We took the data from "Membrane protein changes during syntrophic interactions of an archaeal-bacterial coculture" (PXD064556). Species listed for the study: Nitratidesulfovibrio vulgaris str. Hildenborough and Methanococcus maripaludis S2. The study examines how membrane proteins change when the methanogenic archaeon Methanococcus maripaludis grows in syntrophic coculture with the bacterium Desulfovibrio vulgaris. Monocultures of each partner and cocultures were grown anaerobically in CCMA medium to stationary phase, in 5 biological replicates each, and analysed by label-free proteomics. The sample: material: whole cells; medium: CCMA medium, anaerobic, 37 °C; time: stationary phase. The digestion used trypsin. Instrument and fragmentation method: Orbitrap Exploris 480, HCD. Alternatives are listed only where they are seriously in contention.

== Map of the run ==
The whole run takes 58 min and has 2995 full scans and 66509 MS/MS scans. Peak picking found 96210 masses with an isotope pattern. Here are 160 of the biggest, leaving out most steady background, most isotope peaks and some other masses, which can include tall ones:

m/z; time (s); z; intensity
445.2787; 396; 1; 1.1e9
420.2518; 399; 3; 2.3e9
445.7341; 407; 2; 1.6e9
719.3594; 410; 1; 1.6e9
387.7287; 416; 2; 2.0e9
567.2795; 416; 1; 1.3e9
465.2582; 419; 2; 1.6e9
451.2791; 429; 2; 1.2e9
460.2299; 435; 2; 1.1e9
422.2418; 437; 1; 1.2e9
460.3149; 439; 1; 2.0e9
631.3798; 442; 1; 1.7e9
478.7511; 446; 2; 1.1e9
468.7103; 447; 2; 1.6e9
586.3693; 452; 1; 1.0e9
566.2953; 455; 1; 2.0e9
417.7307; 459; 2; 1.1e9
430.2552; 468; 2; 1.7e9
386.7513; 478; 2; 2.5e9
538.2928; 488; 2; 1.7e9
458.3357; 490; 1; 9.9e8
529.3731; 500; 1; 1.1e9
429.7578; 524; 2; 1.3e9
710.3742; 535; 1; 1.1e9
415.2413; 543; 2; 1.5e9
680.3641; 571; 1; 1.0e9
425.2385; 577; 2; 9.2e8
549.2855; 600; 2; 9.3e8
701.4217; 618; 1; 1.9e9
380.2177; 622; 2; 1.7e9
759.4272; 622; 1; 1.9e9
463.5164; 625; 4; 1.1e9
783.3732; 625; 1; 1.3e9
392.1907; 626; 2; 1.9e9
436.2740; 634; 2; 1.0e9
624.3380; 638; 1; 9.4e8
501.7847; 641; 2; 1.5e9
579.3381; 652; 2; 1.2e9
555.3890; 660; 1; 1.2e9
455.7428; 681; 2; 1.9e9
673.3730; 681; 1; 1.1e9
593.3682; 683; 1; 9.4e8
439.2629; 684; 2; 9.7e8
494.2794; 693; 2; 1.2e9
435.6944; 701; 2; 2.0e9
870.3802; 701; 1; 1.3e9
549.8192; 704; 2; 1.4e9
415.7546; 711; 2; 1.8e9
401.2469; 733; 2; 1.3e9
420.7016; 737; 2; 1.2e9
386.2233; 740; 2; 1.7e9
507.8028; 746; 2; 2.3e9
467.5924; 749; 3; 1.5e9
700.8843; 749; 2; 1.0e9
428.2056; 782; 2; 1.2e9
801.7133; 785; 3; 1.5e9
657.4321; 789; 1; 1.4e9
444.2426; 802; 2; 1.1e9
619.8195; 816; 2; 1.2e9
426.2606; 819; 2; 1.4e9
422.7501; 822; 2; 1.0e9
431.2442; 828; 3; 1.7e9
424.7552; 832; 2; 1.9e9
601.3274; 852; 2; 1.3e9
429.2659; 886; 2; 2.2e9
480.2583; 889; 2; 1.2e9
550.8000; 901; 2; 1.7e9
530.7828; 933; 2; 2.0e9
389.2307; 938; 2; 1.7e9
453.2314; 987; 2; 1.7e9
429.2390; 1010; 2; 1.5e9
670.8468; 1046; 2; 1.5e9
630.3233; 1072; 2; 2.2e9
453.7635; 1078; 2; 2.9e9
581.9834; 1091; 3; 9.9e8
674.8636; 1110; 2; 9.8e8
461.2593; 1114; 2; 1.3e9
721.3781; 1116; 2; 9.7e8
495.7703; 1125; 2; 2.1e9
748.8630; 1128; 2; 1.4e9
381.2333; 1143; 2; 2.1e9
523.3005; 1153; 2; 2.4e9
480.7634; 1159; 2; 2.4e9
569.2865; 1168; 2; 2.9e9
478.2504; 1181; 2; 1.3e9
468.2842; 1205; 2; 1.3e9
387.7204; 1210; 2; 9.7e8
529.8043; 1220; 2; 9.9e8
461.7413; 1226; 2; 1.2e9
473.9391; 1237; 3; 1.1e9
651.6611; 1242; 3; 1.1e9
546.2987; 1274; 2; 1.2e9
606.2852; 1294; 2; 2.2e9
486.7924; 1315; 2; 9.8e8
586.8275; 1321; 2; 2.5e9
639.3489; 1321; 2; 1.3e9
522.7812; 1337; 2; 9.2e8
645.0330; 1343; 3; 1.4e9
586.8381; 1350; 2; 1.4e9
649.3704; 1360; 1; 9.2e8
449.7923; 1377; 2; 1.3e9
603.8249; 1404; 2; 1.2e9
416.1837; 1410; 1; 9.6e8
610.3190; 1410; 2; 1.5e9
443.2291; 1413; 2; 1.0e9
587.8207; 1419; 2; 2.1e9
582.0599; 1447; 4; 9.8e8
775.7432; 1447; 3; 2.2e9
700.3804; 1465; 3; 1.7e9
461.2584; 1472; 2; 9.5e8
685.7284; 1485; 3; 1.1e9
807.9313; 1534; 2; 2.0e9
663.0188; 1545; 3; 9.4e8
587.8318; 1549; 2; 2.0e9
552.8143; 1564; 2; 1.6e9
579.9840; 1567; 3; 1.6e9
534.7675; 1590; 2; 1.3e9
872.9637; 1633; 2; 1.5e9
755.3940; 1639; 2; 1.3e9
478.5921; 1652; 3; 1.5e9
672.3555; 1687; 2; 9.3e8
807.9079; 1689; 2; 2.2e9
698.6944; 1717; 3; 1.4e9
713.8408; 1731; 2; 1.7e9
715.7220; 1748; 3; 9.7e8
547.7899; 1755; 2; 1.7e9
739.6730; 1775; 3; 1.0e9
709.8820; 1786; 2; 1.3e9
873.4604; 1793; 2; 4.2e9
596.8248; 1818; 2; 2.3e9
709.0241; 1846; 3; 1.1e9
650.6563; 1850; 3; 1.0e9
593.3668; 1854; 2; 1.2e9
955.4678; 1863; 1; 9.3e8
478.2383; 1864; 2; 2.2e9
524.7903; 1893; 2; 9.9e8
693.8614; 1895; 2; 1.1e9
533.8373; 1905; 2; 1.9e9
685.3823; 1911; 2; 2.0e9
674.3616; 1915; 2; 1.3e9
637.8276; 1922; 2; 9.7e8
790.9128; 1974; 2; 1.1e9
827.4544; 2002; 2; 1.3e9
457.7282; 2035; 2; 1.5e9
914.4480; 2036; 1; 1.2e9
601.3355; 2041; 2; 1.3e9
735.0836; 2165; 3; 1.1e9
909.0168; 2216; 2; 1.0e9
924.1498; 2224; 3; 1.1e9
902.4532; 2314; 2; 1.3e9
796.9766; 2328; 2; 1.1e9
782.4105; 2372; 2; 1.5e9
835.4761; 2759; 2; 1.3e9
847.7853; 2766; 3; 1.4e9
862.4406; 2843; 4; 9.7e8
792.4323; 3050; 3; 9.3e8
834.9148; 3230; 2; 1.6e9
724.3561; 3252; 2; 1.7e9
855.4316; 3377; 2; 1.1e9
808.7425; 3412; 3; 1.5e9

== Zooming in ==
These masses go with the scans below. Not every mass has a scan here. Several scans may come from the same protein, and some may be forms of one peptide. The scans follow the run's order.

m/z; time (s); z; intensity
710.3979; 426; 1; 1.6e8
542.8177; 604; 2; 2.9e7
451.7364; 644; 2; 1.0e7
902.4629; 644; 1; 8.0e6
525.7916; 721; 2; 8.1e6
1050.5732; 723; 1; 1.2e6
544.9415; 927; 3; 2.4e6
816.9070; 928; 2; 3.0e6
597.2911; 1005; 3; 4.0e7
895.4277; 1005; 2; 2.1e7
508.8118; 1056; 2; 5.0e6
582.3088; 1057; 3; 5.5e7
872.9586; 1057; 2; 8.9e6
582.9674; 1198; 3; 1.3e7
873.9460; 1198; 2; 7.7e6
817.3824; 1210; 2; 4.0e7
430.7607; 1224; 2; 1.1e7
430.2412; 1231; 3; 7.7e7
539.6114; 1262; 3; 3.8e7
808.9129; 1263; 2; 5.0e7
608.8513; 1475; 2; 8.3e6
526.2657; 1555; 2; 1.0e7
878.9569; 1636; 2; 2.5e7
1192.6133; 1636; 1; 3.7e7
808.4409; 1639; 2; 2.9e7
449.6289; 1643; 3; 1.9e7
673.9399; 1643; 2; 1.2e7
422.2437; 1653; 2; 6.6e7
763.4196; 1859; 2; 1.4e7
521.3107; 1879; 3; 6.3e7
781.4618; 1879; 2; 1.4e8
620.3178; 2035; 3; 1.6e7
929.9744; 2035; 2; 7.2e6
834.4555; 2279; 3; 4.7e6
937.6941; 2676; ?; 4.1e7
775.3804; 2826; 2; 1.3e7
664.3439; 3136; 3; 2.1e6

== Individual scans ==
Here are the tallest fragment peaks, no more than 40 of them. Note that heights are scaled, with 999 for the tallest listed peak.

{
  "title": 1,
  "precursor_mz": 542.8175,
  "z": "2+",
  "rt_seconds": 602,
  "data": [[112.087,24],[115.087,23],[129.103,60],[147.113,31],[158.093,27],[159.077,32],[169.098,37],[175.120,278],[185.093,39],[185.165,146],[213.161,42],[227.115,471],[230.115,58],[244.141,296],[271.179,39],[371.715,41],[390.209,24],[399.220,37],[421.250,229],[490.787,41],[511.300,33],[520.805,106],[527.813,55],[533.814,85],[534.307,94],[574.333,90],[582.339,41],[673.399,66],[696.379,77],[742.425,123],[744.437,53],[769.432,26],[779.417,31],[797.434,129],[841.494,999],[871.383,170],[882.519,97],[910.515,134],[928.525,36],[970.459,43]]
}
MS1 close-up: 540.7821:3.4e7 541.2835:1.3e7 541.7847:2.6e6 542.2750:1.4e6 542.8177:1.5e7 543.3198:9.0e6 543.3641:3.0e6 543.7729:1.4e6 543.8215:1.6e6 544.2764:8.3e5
Candidate: SRPAVANTLR
Estimated confidence: very high, 99%
Ions assigned: immonium R-NH3 = 112.087 | y1-NH3 = 158.093 | internal PA = 169.098 | y1 = 175.120 | b2-NH3 = 227.115 | b2 = 244.141 | y2-NH3 = 271.179 | b8-H2O^2 = 390.209 | b8^2 = 399.220 | y8^2 = 421.250 | y9-NH3^2 = 490.787 | b5 = 511.300 | prec-H2O^2 = 533.814 | prec-NH3^2 = 534.307 | y5 = 574.333 | b6 = 582.339 | y6 = 673.399 | b7 = 696.379 | y7 = 744.437 | a8 = 769.432 | b8-H2O = 779.417 | b8 = 797.434 | y8 = 841.494 | a9 = 882.519 | b9 = 910.515

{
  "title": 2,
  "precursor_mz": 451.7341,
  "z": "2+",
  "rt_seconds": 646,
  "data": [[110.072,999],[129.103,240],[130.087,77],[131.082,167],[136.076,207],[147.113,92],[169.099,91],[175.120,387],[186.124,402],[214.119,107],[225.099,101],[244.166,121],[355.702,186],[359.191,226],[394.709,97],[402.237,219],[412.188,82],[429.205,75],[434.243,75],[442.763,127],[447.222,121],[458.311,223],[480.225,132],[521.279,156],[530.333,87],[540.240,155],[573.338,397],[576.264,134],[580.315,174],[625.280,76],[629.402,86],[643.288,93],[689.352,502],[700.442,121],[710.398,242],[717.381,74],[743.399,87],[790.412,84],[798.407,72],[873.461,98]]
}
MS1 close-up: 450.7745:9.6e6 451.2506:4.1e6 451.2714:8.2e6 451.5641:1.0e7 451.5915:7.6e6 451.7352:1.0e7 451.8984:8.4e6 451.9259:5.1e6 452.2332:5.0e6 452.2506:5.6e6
Candidate: NVLEANDK
Estimated confidence: very high, 99%
Ions assigned: y1-H2O = 129.103 | y1-NH3 = 130.087 | y1 = 147.113 | a2 = 186.124 | b2 = 214.119 | y7^2 = 394.709 | y4-H2O = 429.205 | y4 = 447.222 | y5 = 576.264 | y6 = 689.352
Further peaks fit a co-eluting peptide: HSSPAYHDALVR (3+, m/z 451.56): y1 = 175.120 | b2 = 225.099 | y4 = 458.311 | b5 = 480.225 | y5 = 573.338 | b6 = 643.288 | y6 = 710.398 | y7 = 873.461

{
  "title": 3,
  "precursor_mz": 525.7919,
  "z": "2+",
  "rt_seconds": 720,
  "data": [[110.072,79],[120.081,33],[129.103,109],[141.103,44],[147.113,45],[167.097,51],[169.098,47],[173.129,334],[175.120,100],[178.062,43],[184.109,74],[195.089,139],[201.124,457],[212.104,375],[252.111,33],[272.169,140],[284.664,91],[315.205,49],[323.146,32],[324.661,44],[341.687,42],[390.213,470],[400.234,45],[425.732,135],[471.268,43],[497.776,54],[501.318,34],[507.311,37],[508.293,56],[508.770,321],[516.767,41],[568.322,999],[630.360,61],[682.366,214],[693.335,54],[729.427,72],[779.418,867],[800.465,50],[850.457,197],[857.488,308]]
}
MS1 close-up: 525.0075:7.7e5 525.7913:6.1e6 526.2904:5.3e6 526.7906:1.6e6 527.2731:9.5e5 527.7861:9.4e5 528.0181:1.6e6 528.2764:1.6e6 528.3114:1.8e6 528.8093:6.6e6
Candidate: SLAPNPAQPR
Estimated confidence: very high, 99%
Ions assigned: internal AP-CO = 141.103 | internal AP = 169.098 | a2 = 173.129 | y1 = 175.120 | internal PN-CO = 184.109 | b2 = 201.124 | internal PN = 212.104 | y5^2 = 284.664 | y6^2 = 341.687 | y7^2 = 390.213 | y3 = 400.234 | y8^2 = 425.732 | y4 = 471.268 | y5 = 568.322 | y6 = 682.366 | y8 = 850.457

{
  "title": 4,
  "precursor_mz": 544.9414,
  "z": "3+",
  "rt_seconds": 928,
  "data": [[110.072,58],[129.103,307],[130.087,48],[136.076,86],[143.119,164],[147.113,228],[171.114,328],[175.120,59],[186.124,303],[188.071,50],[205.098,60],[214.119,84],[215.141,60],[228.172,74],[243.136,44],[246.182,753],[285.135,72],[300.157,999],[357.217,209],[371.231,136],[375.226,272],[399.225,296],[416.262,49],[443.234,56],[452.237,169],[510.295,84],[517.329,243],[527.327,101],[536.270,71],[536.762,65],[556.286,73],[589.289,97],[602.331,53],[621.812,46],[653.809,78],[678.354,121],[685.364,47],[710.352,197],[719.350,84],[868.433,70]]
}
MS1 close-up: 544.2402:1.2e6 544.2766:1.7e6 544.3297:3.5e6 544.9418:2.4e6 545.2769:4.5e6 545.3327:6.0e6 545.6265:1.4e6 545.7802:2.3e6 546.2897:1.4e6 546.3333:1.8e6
Candidate: NVLEANDKM(ox)ADQLR
Estimated confidence: high, 90%
Ions assigned: y1 = 175.120 | a2 = 186.124 | b2 = 214.119 | y3 = 416.262 | y10^2 = 589.289 | y5 = 602.331 | y11-CH4SO^2 = 621.812 | y11^2 = 653.809 | y12-CH4SO^2 = 678.354 | y6-CH4SO = 685.364 | y12^2 = 710.352

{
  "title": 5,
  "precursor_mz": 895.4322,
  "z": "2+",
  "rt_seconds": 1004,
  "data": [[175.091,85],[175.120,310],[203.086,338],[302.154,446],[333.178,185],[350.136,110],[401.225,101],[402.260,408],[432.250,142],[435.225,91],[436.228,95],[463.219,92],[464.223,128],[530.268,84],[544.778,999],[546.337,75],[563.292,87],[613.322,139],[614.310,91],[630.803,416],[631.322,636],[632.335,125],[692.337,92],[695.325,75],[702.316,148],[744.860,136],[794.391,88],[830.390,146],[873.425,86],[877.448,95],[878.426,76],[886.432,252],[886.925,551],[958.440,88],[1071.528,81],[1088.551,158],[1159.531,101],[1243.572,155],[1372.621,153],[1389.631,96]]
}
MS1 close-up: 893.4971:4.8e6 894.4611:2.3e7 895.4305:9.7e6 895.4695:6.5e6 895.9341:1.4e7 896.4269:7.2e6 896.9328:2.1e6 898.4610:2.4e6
Candidate: MAVVEGDLQTDNDARR
Estimated confidence: very high, 99%
Ions assigned: a2 = 175.091 | y1 = 175.120 | b2 = 203.086 | b3 = 302.154 | b4 = 401.225 | y3 = 402.260 | b5 = 530.268 | y9^2 = 544.778 | y5-H2O = 613.322 | y5-NH3 = 614.310 | y11^2 = 630.803 | y5 = 631.322 | y12^2 = 695.325 | b7 = 702.316 | y13^2 = 744.860 | y14^2 = 794.391 | prec-H2O^2 = 886.432 | prec-NH3^2 = 886.925 | y8-NH3 = 958.440 | y9-NH3 = 1071.528 | y9 = 1088.551 | b11 = 1159.531 | y11-NH3 = 1243.572 | y12-NH3 = 1372.621 | y12 = 1389.631

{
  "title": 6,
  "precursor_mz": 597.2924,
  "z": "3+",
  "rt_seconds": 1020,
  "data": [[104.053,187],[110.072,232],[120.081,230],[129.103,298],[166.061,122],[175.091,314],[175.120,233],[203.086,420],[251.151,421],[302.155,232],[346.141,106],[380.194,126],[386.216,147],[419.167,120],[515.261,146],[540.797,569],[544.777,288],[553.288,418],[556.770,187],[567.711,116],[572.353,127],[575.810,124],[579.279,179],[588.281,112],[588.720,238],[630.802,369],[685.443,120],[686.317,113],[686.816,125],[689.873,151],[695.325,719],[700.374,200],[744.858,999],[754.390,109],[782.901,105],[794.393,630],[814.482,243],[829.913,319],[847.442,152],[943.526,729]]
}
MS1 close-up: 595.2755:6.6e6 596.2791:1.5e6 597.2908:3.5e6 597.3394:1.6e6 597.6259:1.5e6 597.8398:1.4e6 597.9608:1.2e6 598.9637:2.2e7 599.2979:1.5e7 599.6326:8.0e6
Same neutral mass as scan 5, at another charge and at about the same time. Shared peaks include that scan's b2, b3, y1, y9^2, y11^2, y12^2, y13^2 and y14^2.
Candidate: MAVVEGDLQTDNDARR
Estimated confidence: high, 90%
Ions assigned: immonium M = 104.053 | a2 = 175.091 | y1 = 175.120 | b2 = 203.086 | b3 = 302.155 | y9^2 = 544.777 | y11^2 = 630.802 | y12-H2O^2 = 686.317 | y12-NH3^2 = 686.816 | y12^2 = 695.325 | y13^2 = 744.858 | y14^2 = 794.393 | y15^2 = 829.913

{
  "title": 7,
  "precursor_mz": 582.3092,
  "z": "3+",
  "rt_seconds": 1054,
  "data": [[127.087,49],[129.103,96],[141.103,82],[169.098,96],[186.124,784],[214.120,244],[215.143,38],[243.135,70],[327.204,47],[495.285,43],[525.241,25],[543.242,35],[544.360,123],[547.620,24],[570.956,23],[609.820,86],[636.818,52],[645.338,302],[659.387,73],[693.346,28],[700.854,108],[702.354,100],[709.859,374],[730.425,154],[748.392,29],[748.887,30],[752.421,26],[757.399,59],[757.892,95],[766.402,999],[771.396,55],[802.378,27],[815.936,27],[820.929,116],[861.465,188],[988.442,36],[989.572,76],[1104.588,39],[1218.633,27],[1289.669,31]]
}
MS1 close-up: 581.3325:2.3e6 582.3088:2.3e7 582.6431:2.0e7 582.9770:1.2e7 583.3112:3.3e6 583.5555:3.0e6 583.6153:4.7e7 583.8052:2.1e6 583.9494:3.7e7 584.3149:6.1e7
Compared with scan 2, this peptide measures about 842.45 Da heavier. The peaks in common include that scan's b2. Moved by the same mass, divided by the ion's charge: that scan's y4 to 1289.669 (y11 here), y7^2 to 815.936 (y14^2 here).
Candidate: NVLEANDKMADQLRK
Estimated confidence: very high, 99%
Ions assigned: y1-H2O = 129.103 | a2 = 186.124 | b2 = 214.120 | internal LE = 243.135 | b3 = 327.204 | y8^2 = 495.285 | y4 = 544.360 | y10^2 = 609.820 | y11-NH3^2 = 636.818 | y11^2 = 645.338 | y5 = 659.387 | y12-H2O^2 = 700.854 | y12^2 = 709.859 | y6 = 730.425 | y13-H2O^2 = 757.399 | y13-NH3^2 = 757.892 | y13^2 = 766.402 | y14^2 = 815.936 | y7 = 861.465 | y9 = 1104.588 | y10 = 1218.633 | y11 = 1289.669

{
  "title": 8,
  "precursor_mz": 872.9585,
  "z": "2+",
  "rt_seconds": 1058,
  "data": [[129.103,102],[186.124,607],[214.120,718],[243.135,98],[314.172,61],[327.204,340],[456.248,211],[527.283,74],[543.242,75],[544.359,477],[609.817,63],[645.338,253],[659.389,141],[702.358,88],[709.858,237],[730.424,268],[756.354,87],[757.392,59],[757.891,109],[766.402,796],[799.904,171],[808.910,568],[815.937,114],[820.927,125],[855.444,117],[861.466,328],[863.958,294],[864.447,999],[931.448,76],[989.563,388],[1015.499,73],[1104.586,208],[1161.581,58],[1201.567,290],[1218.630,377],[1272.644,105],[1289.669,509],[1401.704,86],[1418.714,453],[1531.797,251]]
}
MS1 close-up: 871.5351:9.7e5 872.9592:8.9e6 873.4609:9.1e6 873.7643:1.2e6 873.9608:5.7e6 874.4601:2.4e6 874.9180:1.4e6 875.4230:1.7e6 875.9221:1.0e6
The same neutral mass as scan 7, at another charge and at about the same time. Shared peaks include scan 7's y9, y10, y10^2, y11, y11^2, y12^2, y13^2 and y14^2.
Candidate: NVLEANDKMADQLRK
Estimated confidence: very high, 99%
Ions assigned: y1-H2O = 129.103 | a2 = 186.124 | b2 = 214.120 | internal LE = 243.135 | internal LEA = 314.172 | b3 = 327.204 | b4 = 456.248 | b5 = 527.283 | y4 = 544.359 | y10^2 = 609.817 | y11^2 = 645.338 | y5 = 659.389 | y12^2 = 709.858 | y6 = 730.424 | b7 = 756.354 | y13-H2O^2 = 757.392 | y13-NH3^2 = 757.891 | y13^2 = 766.402 | b14^2 = 799.904 | y14^2 = 815.937 | y7 = 861.466 | prec-H2O^2 = 863.958 | prec-NH3^2 = 864.447 | y8 = 989.563 | b9 = 1015.499 | y9 = 1104.586 | b11 = 1201.567 | y10 = 1218.630 | y11-NH3 = 1272.644 | y11 = 1289.669 | y12 = 1418.714 | y13 = 1531.797

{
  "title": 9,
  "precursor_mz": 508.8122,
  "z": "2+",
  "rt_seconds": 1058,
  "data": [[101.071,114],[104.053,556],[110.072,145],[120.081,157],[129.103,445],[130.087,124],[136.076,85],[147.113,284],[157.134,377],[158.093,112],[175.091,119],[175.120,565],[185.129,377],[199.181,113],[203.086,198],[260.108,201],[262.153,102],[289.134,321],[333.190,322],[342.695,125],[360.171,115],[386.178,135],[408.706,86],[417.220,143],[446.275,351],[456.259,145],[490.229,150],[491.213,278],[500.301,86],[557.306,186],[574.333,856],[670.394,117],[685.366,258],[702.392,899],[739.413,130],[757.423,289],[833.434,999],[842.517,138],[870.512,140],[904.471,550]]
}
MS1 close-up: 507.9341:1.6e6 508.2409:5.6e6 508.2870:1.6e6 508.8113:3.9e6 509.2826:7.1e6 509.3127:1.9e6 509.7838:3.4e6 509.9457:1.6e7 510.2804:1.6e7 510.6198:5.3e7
Candidate: RIADTLSLK
Estimated confidence: high, 90%
Ions assigned: y1-H2O = 129.103 | y1-NH3 = 130.087 | y1 = 147.113 | b4 = 456.259 | prec-NH3^2 = 500.301 | b5 = 557.306 | b6 = 670.394 | b7-H2O = 739.413 | b7 = 757.423 | a8 = 842.517 | b8 = 870.512
Further peaks fit a co-eluting peptide: LAMQQIASR (2+, m/z 509.28): y1 = 175.120 | b2 = 185.129 | y2 = 262.153 | y3 = 333.190 | y4 = 446.275 | y5 = 574.333 | y6 = 702.392 | y7 = 833.434 | y8 = 904.471

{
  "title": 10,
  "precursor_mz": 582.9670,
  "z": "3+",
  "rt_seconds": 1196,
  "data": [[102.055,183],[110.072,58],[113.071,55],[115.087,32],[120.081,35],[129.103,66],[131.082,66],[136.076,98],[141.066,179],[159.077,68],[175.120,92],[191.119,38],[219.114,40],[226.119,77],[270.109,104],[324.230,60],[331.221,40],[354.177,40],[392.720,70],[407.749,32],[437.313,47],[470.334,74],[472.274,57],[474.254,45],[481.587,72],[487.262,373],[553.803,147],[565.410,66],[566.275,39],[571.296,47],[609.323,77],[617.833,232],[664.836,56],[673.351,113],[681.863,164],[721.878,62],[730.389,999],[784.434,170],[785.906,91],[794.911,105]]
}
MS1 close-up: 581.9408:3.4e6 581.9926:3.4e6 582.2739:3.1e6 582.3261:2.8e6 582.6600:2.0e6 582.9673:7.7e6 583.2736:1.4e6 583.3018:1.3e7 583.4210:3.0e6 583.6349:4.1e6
Candidate: GTEPQQYEIIAGERR
Estimated confidence: very high, 99%
Ions assigned: immonium E = 102.055 | a2 = 131.082 | immonium Y = 136.076 | b2-H2O = 141.066 | b2 = 159.077 | y1 = 175.120 | internal PQ = 226.119 | b3-H2O = 270.109 | y2 = 331.221 | internal PQQ = 354.177 | y7^2 = 407.749 | y8^2 = 472.274 | y12^3 = 487.262 | y9^2 = 553.803 | y5-NH3 = 571.296 | y10-NH3^2 = 609.323 | y10^2 = 617.833 | y11-NH3^2 = 673.351 | y11^2 = 681.863 | y12-NH3^2 = 721.878 | y12^2 = 730.389 | y13-H2O^2 = 785.906 | y13^2 = 794.911

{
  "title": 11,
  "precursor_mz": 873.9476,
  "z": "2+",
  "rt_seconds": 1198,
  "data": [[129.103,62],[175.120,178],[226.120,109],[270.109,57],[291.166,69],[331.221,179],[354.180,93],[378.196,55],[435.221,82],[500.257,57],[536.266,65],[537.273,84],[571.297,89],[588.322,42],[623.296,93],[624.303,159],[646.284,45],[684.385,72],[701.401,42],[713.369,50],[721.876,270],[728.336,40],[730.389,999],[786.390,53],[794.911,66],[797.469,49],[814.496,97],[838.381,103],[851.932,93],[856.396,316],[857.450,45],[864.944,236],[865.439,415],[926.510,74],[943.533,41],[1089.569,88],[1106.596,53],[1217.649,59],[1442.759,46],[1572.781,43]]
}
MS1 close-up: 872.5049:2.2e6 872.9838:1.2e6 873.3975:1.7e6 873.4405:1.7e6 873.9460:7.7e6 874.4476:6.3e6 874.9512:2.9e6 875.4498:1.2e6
Same neutral mass as scan 10, in a different charge state and at about the same time. Recurring here: scan 10's y1, y2, y12^2 and y13^2.
Candidate: GTEPQQYEIIAGERR
Estimated confidence: very high, 99%
Ions assigned: y1 = 175.120 | internal PQ = 226.120 | b3-H2O = 270.109 | y2 = 331.221 | internal PQQ = 354.180 | y4-NH3 = 500.257 | y5-NH3 = 571.297 | y5 = 588.322 | internal PQQYE = 646.284 | y6-NH3 = 684.385 | y6 = 701.401 | y12-NH3^2 = 721.876 | y12^2 = 730.389 | y13-NH3^2 = 786.390 | y13^2 = 794.911 | y7-NH3 = 797.469 | y7 = 814.496 | prec-H2O^2 = 864.944 | prec-NH3^2 = 865.439 | y8-NH3 = 926.510 | y8 = 943.533 | y9-NH3 = 1089.569 | y9 = 1106.596 | b14 = 1572.781

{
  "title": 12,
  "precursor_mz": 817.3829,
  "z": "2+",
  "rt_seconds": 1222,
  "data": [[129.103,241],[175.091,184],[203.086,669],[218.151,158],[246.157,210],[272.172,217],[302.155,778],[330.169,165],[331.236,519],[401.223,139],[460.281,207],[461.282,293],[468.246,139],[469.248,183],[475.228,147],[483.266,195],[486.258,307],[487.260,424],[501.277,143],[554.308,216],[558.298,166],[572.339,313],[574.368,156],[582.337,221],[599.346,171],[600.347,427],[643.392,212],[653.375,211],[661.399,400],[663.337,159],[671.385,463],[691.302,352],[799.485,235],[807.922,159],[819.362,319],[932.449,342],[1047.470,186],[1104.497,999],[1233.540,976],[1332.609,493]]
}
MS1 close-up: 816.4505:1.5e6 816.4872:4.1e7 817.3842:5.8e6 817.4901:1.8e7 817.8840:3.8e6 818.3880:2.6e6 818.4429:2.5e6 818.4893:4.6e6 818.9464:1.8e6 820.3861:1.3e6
Compared with scan 5, the neutral mass is about 156.10 Da lighter. The peaks in common include that scan's b2, b3 and b4. Shifted by that mass: that scan's y3 to 246.157 (y2 here), y5 to 475.228 (y4 here), y9 to 932.449 (y8 here), y12 to 1233.540 (y11 here).
Candidate: MAVVEGDLQTDNDAR
Estimated confidence: very high, 99%
Ions assigned: a2 = 175.091 | b2 = 203.086 | y2 = 246.157 | b3 = 302.155 | b4 = 401.223 | y4 = 475.228 | y6 = 691.302 | y7 = 819.362 | y8 = 932.449 | y9 = 1047.470 | y10 = 1104.497 | y11 = 1233.540 | y12 = 1332.609

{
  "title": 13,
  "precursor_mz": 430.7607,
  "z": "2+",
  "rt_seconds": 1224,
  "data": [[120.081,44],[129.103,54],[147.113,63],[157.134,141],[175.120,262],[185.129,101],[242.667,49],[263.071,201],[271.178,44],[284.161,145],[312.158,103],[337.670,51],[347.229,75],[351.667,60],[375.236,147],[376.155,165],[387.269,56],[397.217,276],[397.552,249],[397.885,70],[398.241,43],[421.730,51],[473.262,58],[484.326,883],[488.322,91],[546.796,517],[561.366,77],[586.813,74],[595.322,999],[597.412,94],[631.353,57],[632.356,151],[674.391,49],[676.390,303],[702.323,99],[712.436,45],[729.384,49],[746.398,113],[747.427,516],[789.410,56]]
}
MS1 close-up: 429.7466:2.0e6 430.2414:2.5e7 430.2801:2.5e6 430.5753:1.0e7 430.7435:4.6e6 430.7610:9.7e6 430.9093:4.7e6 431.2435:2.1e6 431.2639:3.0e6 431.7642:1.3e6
Candidate: IADTLSLK
Estimated confidence: very high, 99%
Ions assigned: y1-H2O = 129.103 | y1 = 147.113 | a2 = 157.134 | b2 = 185.129 | y3 = 347.229 | y5 = 561.366 | y6 = 676.390 | y7 = 747.427

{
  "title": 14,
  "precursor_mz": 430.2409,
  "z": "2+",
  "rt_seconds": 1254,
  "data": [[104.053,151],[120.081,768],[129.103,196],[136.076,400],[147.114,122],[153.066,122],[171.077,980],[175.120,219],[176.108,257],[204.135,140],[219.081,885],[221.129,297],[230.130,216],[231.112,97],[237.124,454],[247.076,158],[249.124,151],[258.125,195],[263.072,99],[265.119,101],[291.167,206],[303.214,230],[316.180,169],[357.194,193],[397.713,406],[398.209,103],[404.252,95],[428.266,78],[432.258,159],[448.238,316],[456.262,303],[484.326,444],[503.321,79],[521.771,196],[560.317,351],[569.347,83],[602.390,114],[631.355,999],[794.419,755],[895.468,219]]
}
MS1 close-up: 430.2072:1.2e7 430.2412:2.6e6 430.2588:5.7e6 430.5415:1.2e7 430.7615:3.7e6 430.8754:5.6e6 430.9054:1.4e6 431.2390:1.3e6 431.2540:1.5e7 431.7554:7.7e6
Candidate: M(ox)DIPVIR
Estimated confidence: high, 90%
Ions assigned: immonium M = 104.053 | y1 = 175.120 | b2 = 263.072 | y4 = 484.326
Further peaks fit a co-eluting peptide: DMFTYAQEKR (3+, m/z 430.21): b2 = 247.076 | y2 = 303.214 | y3 = 432.258 | y4 = 560.317 | y5 = 631.355 | y6 = 794.419 | y7 = 895.468

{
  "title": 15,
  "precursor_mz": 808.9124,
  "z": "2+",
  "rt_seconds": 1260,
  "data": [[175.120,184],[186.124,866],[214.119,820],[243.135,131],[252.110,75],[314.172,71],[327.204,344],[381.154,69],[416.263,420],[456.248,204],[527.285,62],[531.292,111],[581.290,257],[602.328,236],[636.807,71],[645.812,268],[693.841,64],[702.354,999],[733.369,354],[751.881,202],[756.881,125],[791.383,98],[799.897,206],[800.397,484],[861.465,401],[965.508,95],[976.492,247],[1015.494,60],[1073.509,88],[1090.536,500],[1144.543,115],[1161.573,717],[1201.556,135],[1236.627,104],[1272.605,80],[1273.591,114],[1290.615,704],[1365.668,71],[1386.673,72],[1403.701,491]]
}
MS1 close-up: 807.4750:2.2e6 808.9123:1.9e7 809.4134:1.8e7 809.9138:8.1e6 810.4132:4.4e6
Relative to scan 4, this peptide measures about 15.99 Da lighter. Shared peaks include that scan's b2, y1, y3 and y5. Moved by the same mass, divided by the ion's charge: that scan's y10^2 to 581.290, y11^2 to 645.812, y12^2 to 702.354.
Candidate: NVLEANDKMADQLR
Estimated confidence: very high, 99%
Ions assigned: y1 = 175.120 | a2 = 186.124 | b2 = 214.119 | internal LE = 243.135 | internal LEA = 314.172 | b3 = 327.204 | y3 = 416.263 | b4 = 456.248 | b5 = 527.285 | y4 = 531.292 | y10^2 = 581.290 | y5 = 602.328 | y11-H2O^2 = 636.807 | y11^2 = 645.812 | y12-NH3^2 = 693.841 | y12^2 = 702.354 | y6 = 733.369 | y13^2 = 751.881 | prec-H2O^2 = 799.897 | prec-NH3^2 = 800.397 | y7 = 861.465 | y8 = 976.492 | b9 = 1015.494 | y9-NH3 = 1073.509 | y9 = 1090.536 | y10-NH3 = 1144.543 | y10 = 1161.573 | b11 = 1201.556 | y11-H2O = 1272.605 | y11-NH3 = 1273.591 | y11 = 1290.615 | y12-NH3 = 1386.673 | y12 = 1403.701
Further peaks fit a co-eluting peptide: GGHEGDVTGEVSFVAR (2+, m/z 808.89): b3 = 252.110 | b4 = 381.154 | y9 = 965.508 | y12 = 1236.627 | y13 = 1365.668

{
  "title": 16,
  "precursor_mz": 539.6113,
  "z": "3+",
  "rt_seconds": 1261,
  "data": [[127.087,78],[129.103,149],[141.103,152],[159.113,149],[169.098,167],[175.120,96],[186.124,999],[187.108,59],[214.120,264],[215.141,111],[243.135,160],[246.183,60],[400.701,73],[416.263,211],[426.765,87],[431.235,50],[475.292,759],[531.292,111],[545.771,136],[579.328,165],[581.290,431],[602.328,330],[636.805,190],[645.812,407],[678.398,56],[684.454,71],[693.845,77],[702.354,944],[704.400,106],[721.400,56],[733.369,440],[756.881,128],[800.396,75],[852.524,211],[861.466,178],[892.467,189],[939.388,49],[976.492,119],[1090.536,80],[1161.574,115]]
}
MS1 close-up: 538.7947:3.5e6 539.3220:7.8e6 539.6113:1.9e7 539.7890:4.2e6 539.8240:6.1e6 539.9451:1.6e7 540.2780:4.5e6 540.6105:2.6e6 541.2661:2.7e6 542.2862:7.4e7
Same neutral mass as scan 15, at another charge and at about the same time. The peaks in common include that scan's y6, y7, y8, y9, y10, y10^2, y11^2 and y12^2.
Candidate: NVLEANDKMADQLR
Estimated confidence: very high, 99%
Ions assigned: y1 = 175.120 | a2 = 186.124 | b2 = 214.120 | internal LE-CO = 215.141 | internal LE = 243.135 | y3 = 416.263 | y7^2 = 431.235 | y4 = 531.292 | y9^2 = 545.771 | y10^2 = 581.290 | y5 = 602.328 | y11-H2O^2 = 636.805 | y11^2 = 645.812 | y12-NH3^2 = 693.845 | y12^2 = 702.354 | y6 = 733.369 | y7 = 861.466 | y8 = 976.492 | y9 = 1090.536 | y10 = 1161.574

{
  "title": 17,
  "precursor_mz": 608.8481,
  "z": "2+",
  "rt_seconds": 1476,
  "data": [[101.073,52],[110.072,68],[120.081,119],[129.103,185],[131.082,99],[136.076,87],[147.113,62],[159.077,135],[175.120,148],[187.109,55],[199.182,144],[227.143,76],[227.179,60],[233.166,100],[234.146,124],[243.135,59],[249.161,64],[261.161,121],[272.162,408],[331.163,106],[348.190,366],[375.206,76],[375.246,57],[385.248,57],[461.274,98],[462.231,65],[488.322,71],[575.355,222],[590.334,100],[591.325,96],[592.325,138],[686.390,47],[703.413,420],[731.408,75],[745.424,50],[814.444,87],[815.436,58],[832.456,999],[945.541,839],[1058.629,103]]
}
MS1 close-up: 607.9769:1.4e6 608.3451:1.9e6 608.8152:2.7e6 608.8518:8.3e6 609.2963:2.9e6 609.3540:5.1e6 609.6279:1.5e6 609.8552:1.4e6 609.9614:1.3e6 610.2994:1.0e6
Candidate: SAIIEQSLTVR
Estimated confidence: high, 90%
Ions assigned: immonium Q = 101.073 | a2 = 131.082 | b2 = 159.077 | y1 = 175.120 | internal II-CO = 199.182 | internal II = 227.179 | internal IE = 243.135 | b3 = 272.162 | b4 = 385.248 | y4 = 488.322 | y5 = 575.355 | y6-NH3 = 686.390 | y6 = 703.413 | y7-H2O = 814.444 | y7-NH3 = 815.436 | y7 = 832.456 | y8 = 945.541 | y9 = 1058.629

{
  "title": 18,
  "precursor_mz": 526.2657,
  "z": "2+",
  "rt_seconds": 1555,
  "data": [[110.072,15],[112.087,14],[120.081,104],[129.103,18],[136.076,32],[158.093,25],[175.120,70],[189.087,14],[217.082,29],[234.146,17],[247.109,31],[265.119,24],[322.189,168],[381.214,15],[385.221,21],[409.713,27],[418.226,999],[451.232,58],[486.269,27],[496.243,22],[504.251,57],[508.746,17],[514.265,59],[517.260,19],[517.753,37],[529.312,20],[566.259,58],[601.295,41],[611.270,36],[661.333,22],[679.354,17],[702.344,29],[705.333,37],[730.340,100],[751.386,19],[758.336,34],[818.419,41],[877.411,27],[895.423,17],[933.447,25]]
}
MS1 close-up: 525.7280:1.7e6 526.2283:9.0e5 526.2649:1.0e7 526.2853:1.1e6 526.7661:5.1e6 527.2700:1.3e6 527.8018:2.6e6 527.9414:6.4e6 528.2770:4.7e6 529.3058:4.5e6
Candidate: TDLRDEFR
Estimated confidence: very high, 99%
Ions assigned: immonium R-NH3 = 112.087 | immonium F = 120.081 | y1-NH3 = 158.093 | y1 = 175.120 | a2 = 189.087 | b2 = 217.082 | y2 = 322.189 | internal DLR = 385.221 | y6-NH3^2 = 409.713 | y6^2 = 418.226 | y3 = 451.232 | b4 = 486.269 | internal LRDE = 514.265 | prec-H2O^2 = 517.260 | prec-NH3^2 = 517.753 | y4 = 566.259 | b5 = 601.295 | a6 = 702.344 | y5-NH3 = 705.333 | b6 = 730.340 | y6-NH3 = 818.419 | b7 = 877.411 | y7-NH3 = 933.447

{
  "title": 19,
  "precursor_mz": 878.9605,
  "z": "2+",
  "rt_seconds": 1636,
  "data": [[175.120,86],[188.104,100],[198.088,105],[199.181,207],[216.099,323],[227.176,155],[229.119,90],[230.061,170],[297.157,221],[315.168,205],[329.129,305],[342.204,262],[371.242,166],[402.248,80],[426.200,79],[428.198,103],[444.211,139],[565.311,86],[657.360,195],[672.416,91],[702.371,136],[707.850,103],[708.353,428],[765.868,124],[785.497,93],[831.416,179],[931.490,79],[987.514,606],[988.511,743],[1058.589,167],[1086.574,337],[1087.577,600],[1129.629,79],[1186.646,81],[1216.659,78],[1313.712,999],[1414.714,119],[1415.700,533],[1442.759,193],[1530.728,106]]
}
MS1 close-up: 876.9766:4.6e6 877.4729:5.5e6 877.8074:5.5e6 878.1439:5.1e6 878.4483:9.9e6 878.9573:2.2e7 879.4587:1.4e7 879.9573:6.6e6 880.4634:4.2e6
Candidate: NTVEPSAASDITSLPVR
Estimated confidence: very high, 99%
Ions assigned: y1 = 175.120 | a2 = 188.104 | b2-H2O = 198.088 | b2 = 216.099 | b3-H2O = 297.157 | b3 = 315.168 | y3 = 371.242 | b4-H2O = 426.200 | b4 = 444.211 | y11^2 = 565.311 | y13^2 = 657.360 | y7 = 785.497 | y10 = 1058.589 | y11 = 1129.629 | y12 = 1216.659 | y13 = 1313.712 | y14 = 1442.759

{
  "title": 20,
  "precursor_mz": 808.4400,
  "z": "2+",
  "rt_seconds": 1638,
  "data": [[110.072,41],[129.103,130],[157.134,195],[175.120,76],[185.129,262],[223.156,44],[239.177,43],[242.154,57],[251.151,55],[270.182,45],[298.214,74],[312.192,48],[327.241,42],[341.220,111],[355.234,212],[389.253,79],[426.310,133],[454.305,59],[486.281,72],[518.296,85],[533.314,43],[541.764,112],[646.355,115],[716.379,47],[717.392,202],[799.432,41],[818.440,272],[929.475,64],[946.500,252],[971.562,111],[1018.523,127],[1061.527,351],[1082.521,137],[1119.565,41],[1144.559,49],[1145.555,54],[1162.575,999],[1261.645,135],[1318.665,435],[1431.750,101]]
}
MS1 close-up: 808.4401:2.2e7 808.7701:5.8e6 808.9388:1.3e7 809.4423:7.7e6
Candidate: ALLGVTDQTAQETLR
Estimated confidence: very high, 99%
Ions assigned: a2 = 157.134 | y1 = 175.120 | b2 = 185.129 | internal LGV = 270.182 | b3 = 298.214 | a4 = 327.241 | b4 = 355.234 | y3 = 389.253 | a5 = 426.310 | b5 = 454.305 | y4 = 518.296 | y5 = 646.355 | y13^2 = 716.379 | y6 = 717.392 | prec-H2O^2 = 799.432 | y7 = 818.440 | y8-NH3 = 929.475 | y8 = 946.500 | y9 = 1061.527 | y10-H2O = 1144.559 | y10-NH3 = 1145.555 | y10 = 1162.575 | y11 = 1261.645 | y12 = 1318.665 | y13 = 1431.750

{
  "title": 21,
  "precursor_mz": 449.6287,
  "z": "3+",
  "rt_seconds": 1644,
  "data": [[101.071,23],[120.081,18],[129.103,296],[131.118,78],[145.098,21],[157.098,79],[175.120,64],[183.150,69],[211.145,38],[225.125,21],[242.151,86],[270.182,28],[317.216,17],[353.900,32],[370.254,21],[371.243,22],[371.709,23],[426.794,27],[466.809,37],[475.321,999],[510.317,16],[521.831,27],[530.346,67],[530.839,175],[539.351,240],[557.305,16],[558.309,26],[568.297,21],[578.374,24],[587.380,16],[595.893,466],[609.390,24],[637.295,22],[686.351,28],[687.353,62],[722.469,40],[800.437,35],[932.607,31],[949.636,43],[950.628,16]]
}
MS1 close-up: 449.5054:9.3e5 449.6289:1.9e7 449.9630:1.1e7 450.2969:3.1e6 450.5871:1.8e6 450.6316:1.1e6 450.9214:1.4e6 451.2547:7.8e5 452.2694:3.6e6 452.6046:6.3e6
Candidate: GVLQPLLVRPVR
Estimated confidence: very high, 99%
Ions assigned: immonium Q = 101.071 | a2 = 129.103 | b2 = 157.098 | y1 = 175.120 | internal PL-CO = 183.150 | internal PL = 211.145 | internal LQ = 242.151 | b3 = 270.182 | y6^2 = 370.254 | y3 = 371.243 | y7^2 = 426.794 | y8-NH3^2 = 466.809 | y8^2 = 475.321 | y4-NH3 = 510.317 | y9-NH3^2 = 530.839 | y9^2 = 539.351 | b11-NH3^2 = 578.374 | y10-NH3^2 = 587.380 | y10^2 = 595.893 | y5-NH3 = 609.390 | y6-NH3 = 722.469 | y8-NH3 = 932.607 | y8 = 949.636

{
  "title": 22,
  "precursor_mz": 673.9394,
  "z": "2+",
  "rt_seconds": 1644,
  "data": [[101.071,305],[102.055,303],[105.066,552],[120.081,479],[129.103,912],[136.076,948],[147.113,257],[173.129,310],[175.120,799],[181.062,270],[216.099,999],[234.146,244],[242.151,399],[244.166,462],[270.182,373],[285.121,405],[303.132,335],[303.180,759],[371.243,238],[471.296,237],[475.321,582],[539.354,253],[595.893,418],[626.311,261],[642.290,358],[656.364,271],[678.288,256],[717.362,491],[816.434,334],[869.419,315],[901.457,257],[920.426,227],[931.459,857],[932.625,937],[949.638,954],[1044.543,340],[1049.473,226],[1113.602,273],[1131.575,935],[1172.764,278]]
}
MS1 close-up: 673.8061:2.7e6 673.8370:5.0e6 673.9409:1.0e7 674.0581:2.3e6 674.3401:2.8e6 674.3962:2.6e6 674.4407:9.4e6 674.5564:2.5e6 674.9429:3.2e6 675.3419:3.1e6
The same neutral mass as scan 21, in a different charge state and at about the same time. Shared peaks include that scan's b3, y1, y3, y8, y8^2, y9^2 and y10^2.
Candidate: GVLQPLLVRPVR
Estimated confidence: high, 90%
Ions assigned: immonium Q = 101.071 | a2 = 129.103 | y1 = 175.120 | b3 = 270.182 | y3 = 371.243 | y8^2 = 475.321 | y9^2 = 539.354 | y10^2 = 595.893 | y8 = 949.638 | b11 = 1172.764

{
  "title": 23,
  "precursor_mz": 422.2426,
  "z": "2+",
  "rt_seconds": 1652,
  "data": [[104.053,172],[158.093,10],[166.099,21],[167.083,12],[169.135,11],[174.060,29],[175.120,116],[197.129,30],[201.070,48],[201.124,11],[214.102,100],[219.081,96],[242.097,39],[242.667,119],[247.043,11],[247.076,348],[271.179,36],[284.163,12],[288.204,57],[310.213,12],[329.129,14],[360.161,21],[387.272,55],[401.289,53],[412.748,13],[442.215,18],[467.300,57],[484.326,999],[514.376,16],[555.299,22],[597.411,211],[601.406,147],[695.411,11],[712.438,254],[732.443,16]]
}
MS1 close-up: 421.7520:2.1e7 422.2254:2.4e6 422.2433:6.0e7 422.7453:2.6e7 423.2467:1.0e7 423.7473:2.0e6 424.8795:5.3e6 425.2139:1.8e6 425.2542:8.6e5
Relative to scan 14, the neutral mass is about 16.00 Da lighter. Recurring here: scan 14's y1 and y4. Shifted by that mass: scan 14's b2 to 247.076.
Candidate: MDIPVIR
Estimated confidence: very high, 99%
Ions assigned: immonium M = 104.053 | y1-NH3 = 158.093 | internal PV-CO = 169.135 | y1 = 175.120 | internal PV = 197.129 | a2 = 219.081 | y4^2 = 242.667 | b2 = 247.076 | y2-NH3 = 271.179 | y2 = 288.204 | internal IPV = 310.213 | b3 = 360.161 | y3 = 387.272 | y4-NH3 = 467.300 | y4 = 484.326 | y5 = 597.411 | y6-NH3 = 695.411 | y6 = 712.438

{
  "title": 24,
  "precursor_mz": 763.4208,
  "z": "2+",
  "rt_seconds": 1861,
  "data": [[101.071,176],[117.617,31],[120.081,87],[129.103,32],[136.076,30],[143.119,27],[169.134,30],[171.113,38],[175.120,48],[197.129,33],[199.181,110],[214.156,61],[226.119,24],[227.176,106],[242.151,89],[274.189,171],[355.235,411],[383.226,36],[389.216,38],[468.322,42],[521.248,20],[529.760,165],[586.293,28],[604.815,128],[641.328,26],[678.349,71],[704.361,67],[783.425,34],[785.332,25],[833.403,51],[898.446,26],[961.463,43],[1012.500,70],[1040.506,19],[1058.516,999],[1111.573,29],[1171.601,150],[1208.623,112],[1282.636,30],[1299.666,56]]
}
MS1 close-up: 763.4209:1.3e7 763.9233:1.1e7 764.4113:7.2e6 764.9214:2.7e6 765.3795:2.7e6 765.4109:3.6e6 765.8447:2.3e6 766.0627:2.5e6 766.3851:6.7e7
Candidate: LLQLPQESLDDVR
Estimated confidence: very high, 99%
Ions assigned: immonium Q = 101.071 | y1 = 175.120 | a2 = 199.181 | internal LQ-CO = 214.156 | internal PQ = 226.119 | b2 = 227.176 | internal LQ = 242.151 | y2 = 274.189 | b3 = 355.235 | y3 = 389.216 | b4 = 468.322 | y9-NH3^2 = 521.248 | y9^2 = 529.760 | y11-H2O^2 = 641.328 | y6 = 704.361 | y7 = 833.403 | y8 = 961.463 | y9-H2O = 1040.506 | y9 = 1058.516 | y10 = 1171.601 | y11-NH3 = 1282.636 | y11 = 1299.666

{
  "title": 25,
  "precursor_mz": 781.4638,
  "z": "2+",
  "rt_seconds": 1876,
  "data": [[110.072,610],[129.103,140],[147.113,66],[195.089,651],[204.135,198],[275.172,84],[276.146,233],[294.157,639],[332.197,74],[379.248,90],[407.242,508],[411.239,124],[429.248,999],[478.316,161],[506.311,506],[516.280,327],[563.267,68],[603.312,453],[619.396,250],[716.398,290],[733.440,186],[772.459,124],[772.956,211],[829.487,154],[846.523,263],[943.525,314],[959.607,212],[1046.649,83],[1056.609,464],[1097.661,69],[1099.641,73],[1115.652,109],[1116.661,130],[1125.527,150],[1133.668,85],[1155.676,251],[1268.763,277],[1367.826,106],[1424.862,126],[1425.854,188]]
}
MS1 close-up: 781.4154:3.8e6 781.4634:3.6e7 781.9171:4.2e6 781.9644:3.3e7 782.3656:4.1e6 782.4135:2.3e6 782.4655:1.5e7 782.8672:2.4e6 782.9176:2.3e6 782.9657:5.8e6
Candidate: HGVLVLNLISSPGAGK
Estimated confidence: very high, 99%
Ions assigned: immonium H = 110.072 | y1-H2O = 129.103 | y1 = 147.113 | b2 = 195.089 | y2 = 204.135 | y3 = 275.172 | b3-H2O = 276.146 | b3 = 294.157 | y4 = 332.197 | a4 = 379.248 | b4 = 407.242 | y5 = 429.248 | a5 = 478.316 | b5 = 506.311 | y6 = 516.280 | y7 = 603.312 | b6 = 619.396 | y8 = 716.398 | b7 = 733.440 | prec-H2O^2 = 772.459 | prec-H2O^2 isotope = 772.956 | y9 = 829.487 | b8 = 846.523 | y10 = 943.525 | b9 = 959.607 | b10 = 1046.649 | y11 = 1056.609 | b11-H2O = 1115.652 | b11-H2O isotope = 1116.661 | b11 = 1133.668 | y12 = 1155.676 | y13 = 1268.763 | y14 = 1367.826 | y15 = 1424.862 | y15 isotope = 1425.854

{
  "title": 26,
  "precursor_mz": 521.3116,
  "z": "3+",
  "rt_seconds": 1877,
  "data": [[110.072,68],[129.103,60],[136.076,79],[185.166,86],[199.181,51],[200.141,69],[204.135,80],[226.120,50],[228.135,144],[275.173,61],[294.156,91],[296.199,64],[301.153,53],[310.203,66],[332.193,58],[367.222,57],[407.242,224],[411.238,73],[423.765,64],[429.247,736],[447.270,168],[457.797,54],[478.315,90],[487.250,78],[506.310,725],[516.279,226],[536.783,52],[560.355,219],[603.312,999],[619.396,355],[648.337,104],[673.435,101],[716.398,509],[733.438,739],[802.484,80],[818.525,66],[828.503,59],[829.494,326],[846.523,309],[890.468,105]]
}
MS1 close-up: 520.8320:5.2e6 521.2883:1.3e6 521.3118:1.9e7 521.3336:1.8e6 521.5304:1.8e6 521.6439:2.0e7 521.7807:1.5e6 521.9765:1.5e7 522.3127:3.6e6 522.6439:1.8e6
The same neutral mass as scan 25, at another charge and at about the same time. The peaks in common include scan 25's b8, y2, y3, y4, y5, y6, y7 and y8.
Candidate: HGVLVLNLISSPGAGK
Estimated confidence: very high, 99%
Ions assigned: immonium H = 110.072 | y1-H2O = 129.103 | internal LN-CO = 200.141 | y2 = 204.135 | internal PGA = 226.120 | internal LN = 228.135 | y3 = 275.173 | b3 = 294.156 | b6^2 = 310.203 | y4 = 332.193 | b7^2 = 367.222 | b4 = 407.242 | b8^2 = 423.765 | y5 = 429.247 | a5 = 478.315 | b5 = 506.310 | y6 = 516.279 | y7 = 603.312 | b6 = 619.396 | y8 = 716.398 | b7 = 733.438 | a8 = 818.525 | b8 = 846.523

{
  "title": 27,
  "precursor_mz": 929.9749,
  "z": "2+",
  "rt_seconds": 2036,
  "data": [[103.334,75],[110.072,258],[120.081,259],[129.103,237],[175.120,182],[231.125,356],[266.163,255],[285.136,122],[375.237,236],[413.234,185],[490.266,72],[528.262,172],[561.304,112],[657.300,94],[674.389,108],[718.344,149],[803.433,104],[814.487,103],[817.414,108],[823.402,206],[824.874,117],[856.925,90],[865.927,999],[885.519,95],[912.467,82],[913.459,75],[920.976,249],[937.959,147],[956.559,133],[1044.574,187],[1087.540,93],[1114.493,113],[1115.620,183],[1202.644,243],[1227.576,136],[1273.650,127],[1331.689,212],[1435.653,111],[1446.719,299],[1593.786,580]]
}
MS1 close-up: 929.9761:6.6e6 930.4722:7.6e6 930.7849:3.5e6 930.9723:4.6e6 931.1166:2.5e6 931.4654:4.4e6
Candidate: KHFDESALQELADSIR
Estimated confidence: very high, 99%
Ions assigned: immonium H = 110.072 | immonium F = 120.081 | y1 = 175.120 | b2 = 266.163 | internal HF = 285.136 | y3 = 375.237 | b3 = 413.234 | y4 = 490.266 | b4 = 528.262 | y5 = 561.304 | b5 = 657.300 | y6 = 674.389 | y7 = 803.433 | y15-H2O^2 = 856.925 | y15^2 = 865.927 | prec-H2O^2 = 920.976 | y9 = 1044.574 | y10 = 1115.620 | y11 = 1202.644 | y12 = 1331.689 | y13 = 1446.719 | y14 = 1593.786

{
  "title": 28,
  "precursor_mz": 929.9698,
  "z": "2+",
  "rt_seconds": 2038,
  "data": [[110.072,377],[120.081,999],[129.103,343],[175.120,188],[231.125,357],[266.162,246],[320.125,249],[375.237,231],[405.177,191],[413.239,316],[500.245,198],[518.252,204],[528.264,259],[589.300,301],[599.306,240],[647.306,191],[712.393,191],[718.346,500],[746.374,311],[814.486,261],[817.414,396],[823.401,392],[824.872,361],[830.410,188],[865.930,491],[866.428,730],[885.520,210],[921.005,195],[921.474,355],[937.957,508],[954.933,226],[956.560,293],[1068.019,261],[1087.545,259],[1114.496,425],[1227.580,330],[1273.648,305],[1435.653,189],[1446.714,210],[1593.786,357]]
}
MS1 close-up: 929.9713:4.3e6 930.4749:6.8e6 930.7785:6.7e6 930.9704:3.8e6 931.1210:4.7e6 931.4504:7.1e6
The same precursor as scan 27 and at about the same time. The peaks in common include scan 27's b2, b4, y1, y3, y13, y14 and y15^2.
Candidate: KHFDESALQELADSIR
Estimated confidence: high, 90%
Ions assigned: immonium H = 110.072 | immonium F = 120.081 | y1 = 175.120 | b2 = 266.162 | y3 = 375.237 | b4 = 528.264 | y15^2 = 865.930 | y15^2 isotope = 866.428 | y13 = 1446.714 | y14 = 1593.786

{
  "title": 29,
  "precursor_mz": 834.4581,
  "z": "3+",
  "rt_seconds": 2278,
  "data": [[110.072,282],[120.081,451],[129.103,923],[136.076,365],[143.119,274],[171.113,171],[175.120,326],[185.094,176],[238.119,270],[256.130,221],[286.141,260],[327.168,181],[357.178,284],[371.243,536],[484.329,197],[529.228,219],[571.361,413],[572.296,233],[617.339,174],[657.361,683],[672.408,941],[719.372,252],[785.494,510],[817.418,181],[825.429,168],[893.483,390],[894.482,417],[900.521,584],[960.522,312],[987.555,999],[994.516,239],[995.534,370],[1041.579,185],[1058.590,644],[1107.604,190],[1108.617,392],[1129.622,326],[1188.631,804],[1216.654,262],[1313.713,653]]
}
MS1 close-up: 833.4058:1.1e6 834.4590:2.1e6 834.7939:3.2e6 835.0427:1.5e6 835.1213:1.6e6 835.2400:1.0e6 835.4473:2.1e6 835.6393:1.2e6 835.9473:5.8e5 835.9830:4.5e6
Relative to scan 19, this peptide measures about 744.45 Da heavier. The peaks in common include scan 19's y1, y3, y7, y10, y11, y12, y13 and y13^2. Shifted by that mass: that scan's b4 to 1188.631 (b11 here).
Candidate: GLDALFKNTVEPSAASDITSLPVR
Estimated confidence: high, 90%
Ions assigned: immonium F = 120.081 | a2 = 143.119 | b2 = 171.113 | y1 = 175.120 | internal PS = 185.094 | internal PSA-H2O = 238.119 | internal PSA = 256.130 | b3 = 286.141 | internal PSAA = 327.168 | b4 = 357.178 | y3 = 371.243 | y4 = 484.329 | internal PSAASD = 529.228 | y5 = 571.361 | b6 = 617.339 | y13^2 = 657.361 | y6 = 672.408 | y7 = 785.494 | y8 = 900.521 | b9 = 960.522 | y9 = 987.555 | b10-H2O = 1041.579 | y10 = 1058.590 | y21^2 = 1108.617 | y11 = 1129.622 | b11 = 1188.631 | y12 = 1216.654 | y13 = 1313.713

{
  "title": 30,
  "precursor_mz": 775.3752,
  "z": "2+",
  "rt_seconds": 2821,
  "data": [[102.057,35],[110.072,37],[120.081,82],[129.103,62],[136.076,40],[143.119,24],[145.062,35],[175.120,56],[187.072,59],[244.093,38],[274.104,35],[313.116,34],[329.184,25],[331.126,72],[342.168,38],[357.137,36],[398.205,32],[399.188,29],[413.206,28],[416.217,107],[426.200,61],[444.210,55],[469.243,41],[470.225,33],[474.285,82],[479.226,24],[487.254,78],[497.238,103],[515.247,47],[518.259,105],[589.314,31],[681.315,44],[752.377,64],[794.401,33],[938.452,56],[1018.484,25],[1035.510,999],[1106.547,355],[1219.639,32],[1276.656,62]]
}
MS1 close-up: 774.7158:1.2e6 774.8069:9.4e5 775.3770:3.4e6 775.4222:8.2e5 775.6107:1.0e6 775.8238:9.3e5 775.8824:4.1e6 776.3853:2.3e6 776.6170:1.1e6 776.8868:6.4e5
Candidate: SGEGLAPWYDWLR
Estimated confidence: high, 90%
Ions assigned: immonium E = 102.057 | immonium Y = 136.076 | b2 = 145.062 | y1 = 175.120 | internal GE = 187.072 | internal GEG = 244.093 | b3 = 274.104 | b4-H2O = 313.116 | b4 = 331.126 | a5 = 416.217 | b5-H2O = 426.200 | b5 = 444.210 | y3 = 474.285 | a6 = 487.254 | b6-H2O = 497.238 | b6 = 515.247 | y7^2 = 518.259 | y4 = 589.314 | y5 = 752.377 | y6 = 938.452 | y7-NH3 = 1018.484 | y7 = 1035.510 | y8 = 1106.547 | y9 = 1219.639 | y10 = 1276.656

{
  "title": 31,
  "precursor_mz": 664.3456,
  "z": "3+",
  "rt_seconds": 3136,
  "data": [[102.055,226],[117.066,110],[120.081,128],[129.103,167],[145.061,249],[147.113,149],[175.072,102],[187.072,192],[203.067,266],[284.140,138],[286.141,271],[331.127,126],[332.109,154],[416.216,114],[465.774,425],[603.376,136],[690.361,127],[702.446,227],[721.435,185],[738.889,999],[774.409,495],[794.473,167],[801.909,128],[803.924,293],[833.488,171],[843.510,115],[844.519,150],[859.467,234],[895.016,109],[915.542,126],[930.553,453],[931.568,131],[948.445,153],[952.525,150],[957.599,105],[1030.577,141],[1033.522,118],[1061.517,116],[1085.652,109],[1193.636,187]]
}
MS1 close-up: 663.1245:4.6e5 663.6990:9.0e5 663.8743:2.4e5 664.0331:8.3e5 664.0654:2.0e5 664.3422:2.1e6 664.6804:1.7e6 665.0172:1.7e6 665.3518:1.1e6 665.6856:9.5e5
Against scan 30, the neutral mass is about 441.28 Da heavier. The peaks in common include that scan's b2 and b4. Shifted by that mass, divided by the ion's charge: that scan's y4 to 1030.577 (y8 here), y5 to 1193.636 (y9 here), y7^2 to 738.889 (y11^2 here).
Candidate: SGEGLAPWYDWLREALK
Estimated confidence: very high, 99%
Ions assigned: immonium E = 102.055 | a2 = 117.066 | y1-H2O = 129.103 | b2 = 145.061 | y1 = 147.113 | b4 = 331.127 | y10^2 = 690.361 | y11^2 = 738.889 | y12^2 = 774.409 | y14^2 = 859.467 | y7 = 915.542 | y8 = 1030.577 | y9 = 1193.636

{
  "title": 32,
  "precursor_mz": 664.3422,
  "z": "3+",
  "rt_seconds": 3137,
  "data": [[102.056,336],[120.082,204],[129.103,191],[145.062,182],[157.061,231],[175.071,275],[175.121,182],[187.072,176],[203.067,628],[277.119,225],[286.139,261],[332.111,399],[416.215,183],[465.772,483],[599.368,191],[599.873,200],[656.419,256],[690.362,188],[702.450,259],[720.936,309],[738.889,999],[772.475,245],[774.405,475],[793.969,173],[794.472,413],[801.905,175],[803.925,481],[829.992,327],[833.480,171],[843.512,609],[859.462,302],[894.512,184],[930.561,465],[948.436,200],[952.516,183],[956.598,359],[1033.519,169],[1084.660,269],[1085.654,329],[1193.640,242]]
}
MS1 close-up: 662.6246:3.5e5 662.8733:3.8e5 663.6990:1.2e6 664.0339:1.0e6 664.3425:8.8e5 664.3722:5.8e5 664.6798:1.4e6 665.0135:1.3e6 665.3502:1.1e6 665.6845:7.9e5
Same precursor as scan 31 and at about the same time. Shared peaks include scan 31's b2, y9, y10^2, y11^2, y12^2 and y14^2.
Candidate: SGEGLAPWYDWLREALK
Estimated confidence: high, 90%
Ions assigned: immonium E = 102.056 | y1-H2O = 129.103 | b2 = 145.062 | y10^2 = 690.362 | y11^2 = 738.889 | y12^2 = 774.405 | y14^2 = 859.462 | y9 = 1193.640

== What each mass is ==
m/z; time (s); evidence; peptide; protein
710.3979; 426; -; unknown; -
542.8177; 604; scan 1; SRPAVANTLR; ParB family protein (Q725R4)
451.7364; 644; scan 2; NVLEANDK; hypB
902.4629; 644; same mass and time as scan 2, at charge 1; NVLEANDK; hypB
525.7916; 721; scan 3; SLAPNPAQPR; ParB family protein (Q725R4)
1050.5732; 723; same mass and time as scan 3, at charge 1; SLAPNPAQPR; ParB family protein (Q725R4)
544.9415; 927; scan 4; NVLEANDKM(ox)ADQLR; hypB
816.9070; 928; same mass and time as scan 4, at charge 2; NVLEANDKM(ox)ADQLR; hypB
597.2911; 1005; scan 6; MAVVEGDLQTDNDARR; hypB
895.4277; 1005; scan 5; MAVVEGDLQTDNDARR; hypB
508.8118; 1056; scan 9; RIADTLSLK; ParB family protein (Q725R4)
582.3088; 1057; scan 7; NVLEANDKMADQLRK; hypB
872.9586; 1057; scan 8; NVLEANDKMADQLRK; hypB
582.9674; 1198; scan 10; GTEPQQYEIIAGERR; ParB family protein (Q725R4)
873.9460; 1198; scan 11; GTEPQQYEIIAGERR; ParB family protein (Q725R4)
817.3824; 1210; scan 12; MAVVEGDLQTDNDAR; hypB
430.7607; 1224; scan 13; IADTLSLK; ParB family protein (Q725R4)
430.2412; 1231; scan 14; M(ox)DIPVIR; hypB
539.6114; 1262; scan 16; NVLEANDKMADQLR; hypB
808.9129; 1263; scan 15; NVLEANDKMADQLR; hypB
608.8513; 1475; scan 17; SAIIEQSLTVR; ParB family protein (Q725R4)
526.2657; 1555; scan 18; TDLRDEFR; hypB
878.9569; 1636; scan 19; NTVEPSAASDITSLPVR; ParB family protein (Q725R4)
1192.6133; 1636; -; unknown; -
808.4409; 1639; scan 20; ALLGVTDQTAQETLR; ParB family protein (Q725R4)
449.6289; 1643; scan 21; GVLQPLLVRPVR; ParB family protein (Q725R4)
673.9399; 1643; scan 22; GVLQPLLVRPVR; ParB family protein (Q725R4)
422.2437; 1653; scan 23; MDIPVIR; hypB
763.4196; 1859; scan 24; LLQLPQESLDDVR; ParB family protein (Q725R4)
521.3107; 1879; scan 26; HGVLVLNLISSPGAGK; hypB
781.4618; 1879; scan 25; HGVLVLNLISSPGAGK; hypB
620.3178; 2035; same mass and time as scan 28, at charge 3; KHFDESALQELADSIR; ParB family protein (Q725R4)
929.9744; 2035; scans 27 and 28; KHFDESALQELADSIR; ParB family protein (Q725R4)
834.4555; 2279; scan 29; GLDALFKNTVEPSAASDITSLPVR; ParB family protein (Q725R4)
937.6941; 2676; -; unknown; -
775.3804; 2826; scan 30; SGEGLAPWYDWLR; hypB
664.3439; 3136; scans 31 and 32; SGEGLAPWYDWLREALK; hypB

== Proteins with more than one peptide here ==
- Scans 1, 3, 9, 10, 11, 13, 17, 19, 20, 21, 22, 24, 27, 28 and 29: 12 peptides of ParB family protein (DVU_3360, Q725R4, Nitratidesulfovibrio vulgaris). These scans cover residues 11-60, 63-89, 157-179, 190-215 and 262-270 of its 304 residues.
- Scans 2, 4, 5, 6, 7, 8, 12, 14, 15, 16, 18, 23, 25, 26, 30, 31 and 32: 10 peptides of Hydrogenase accessory protein HypB (hypB, Q729M1, Nitratidesulfovibrio vulgaris). These scans cover residues 1-22, 27-42, 51-74 and 198-214 of its 224 residues.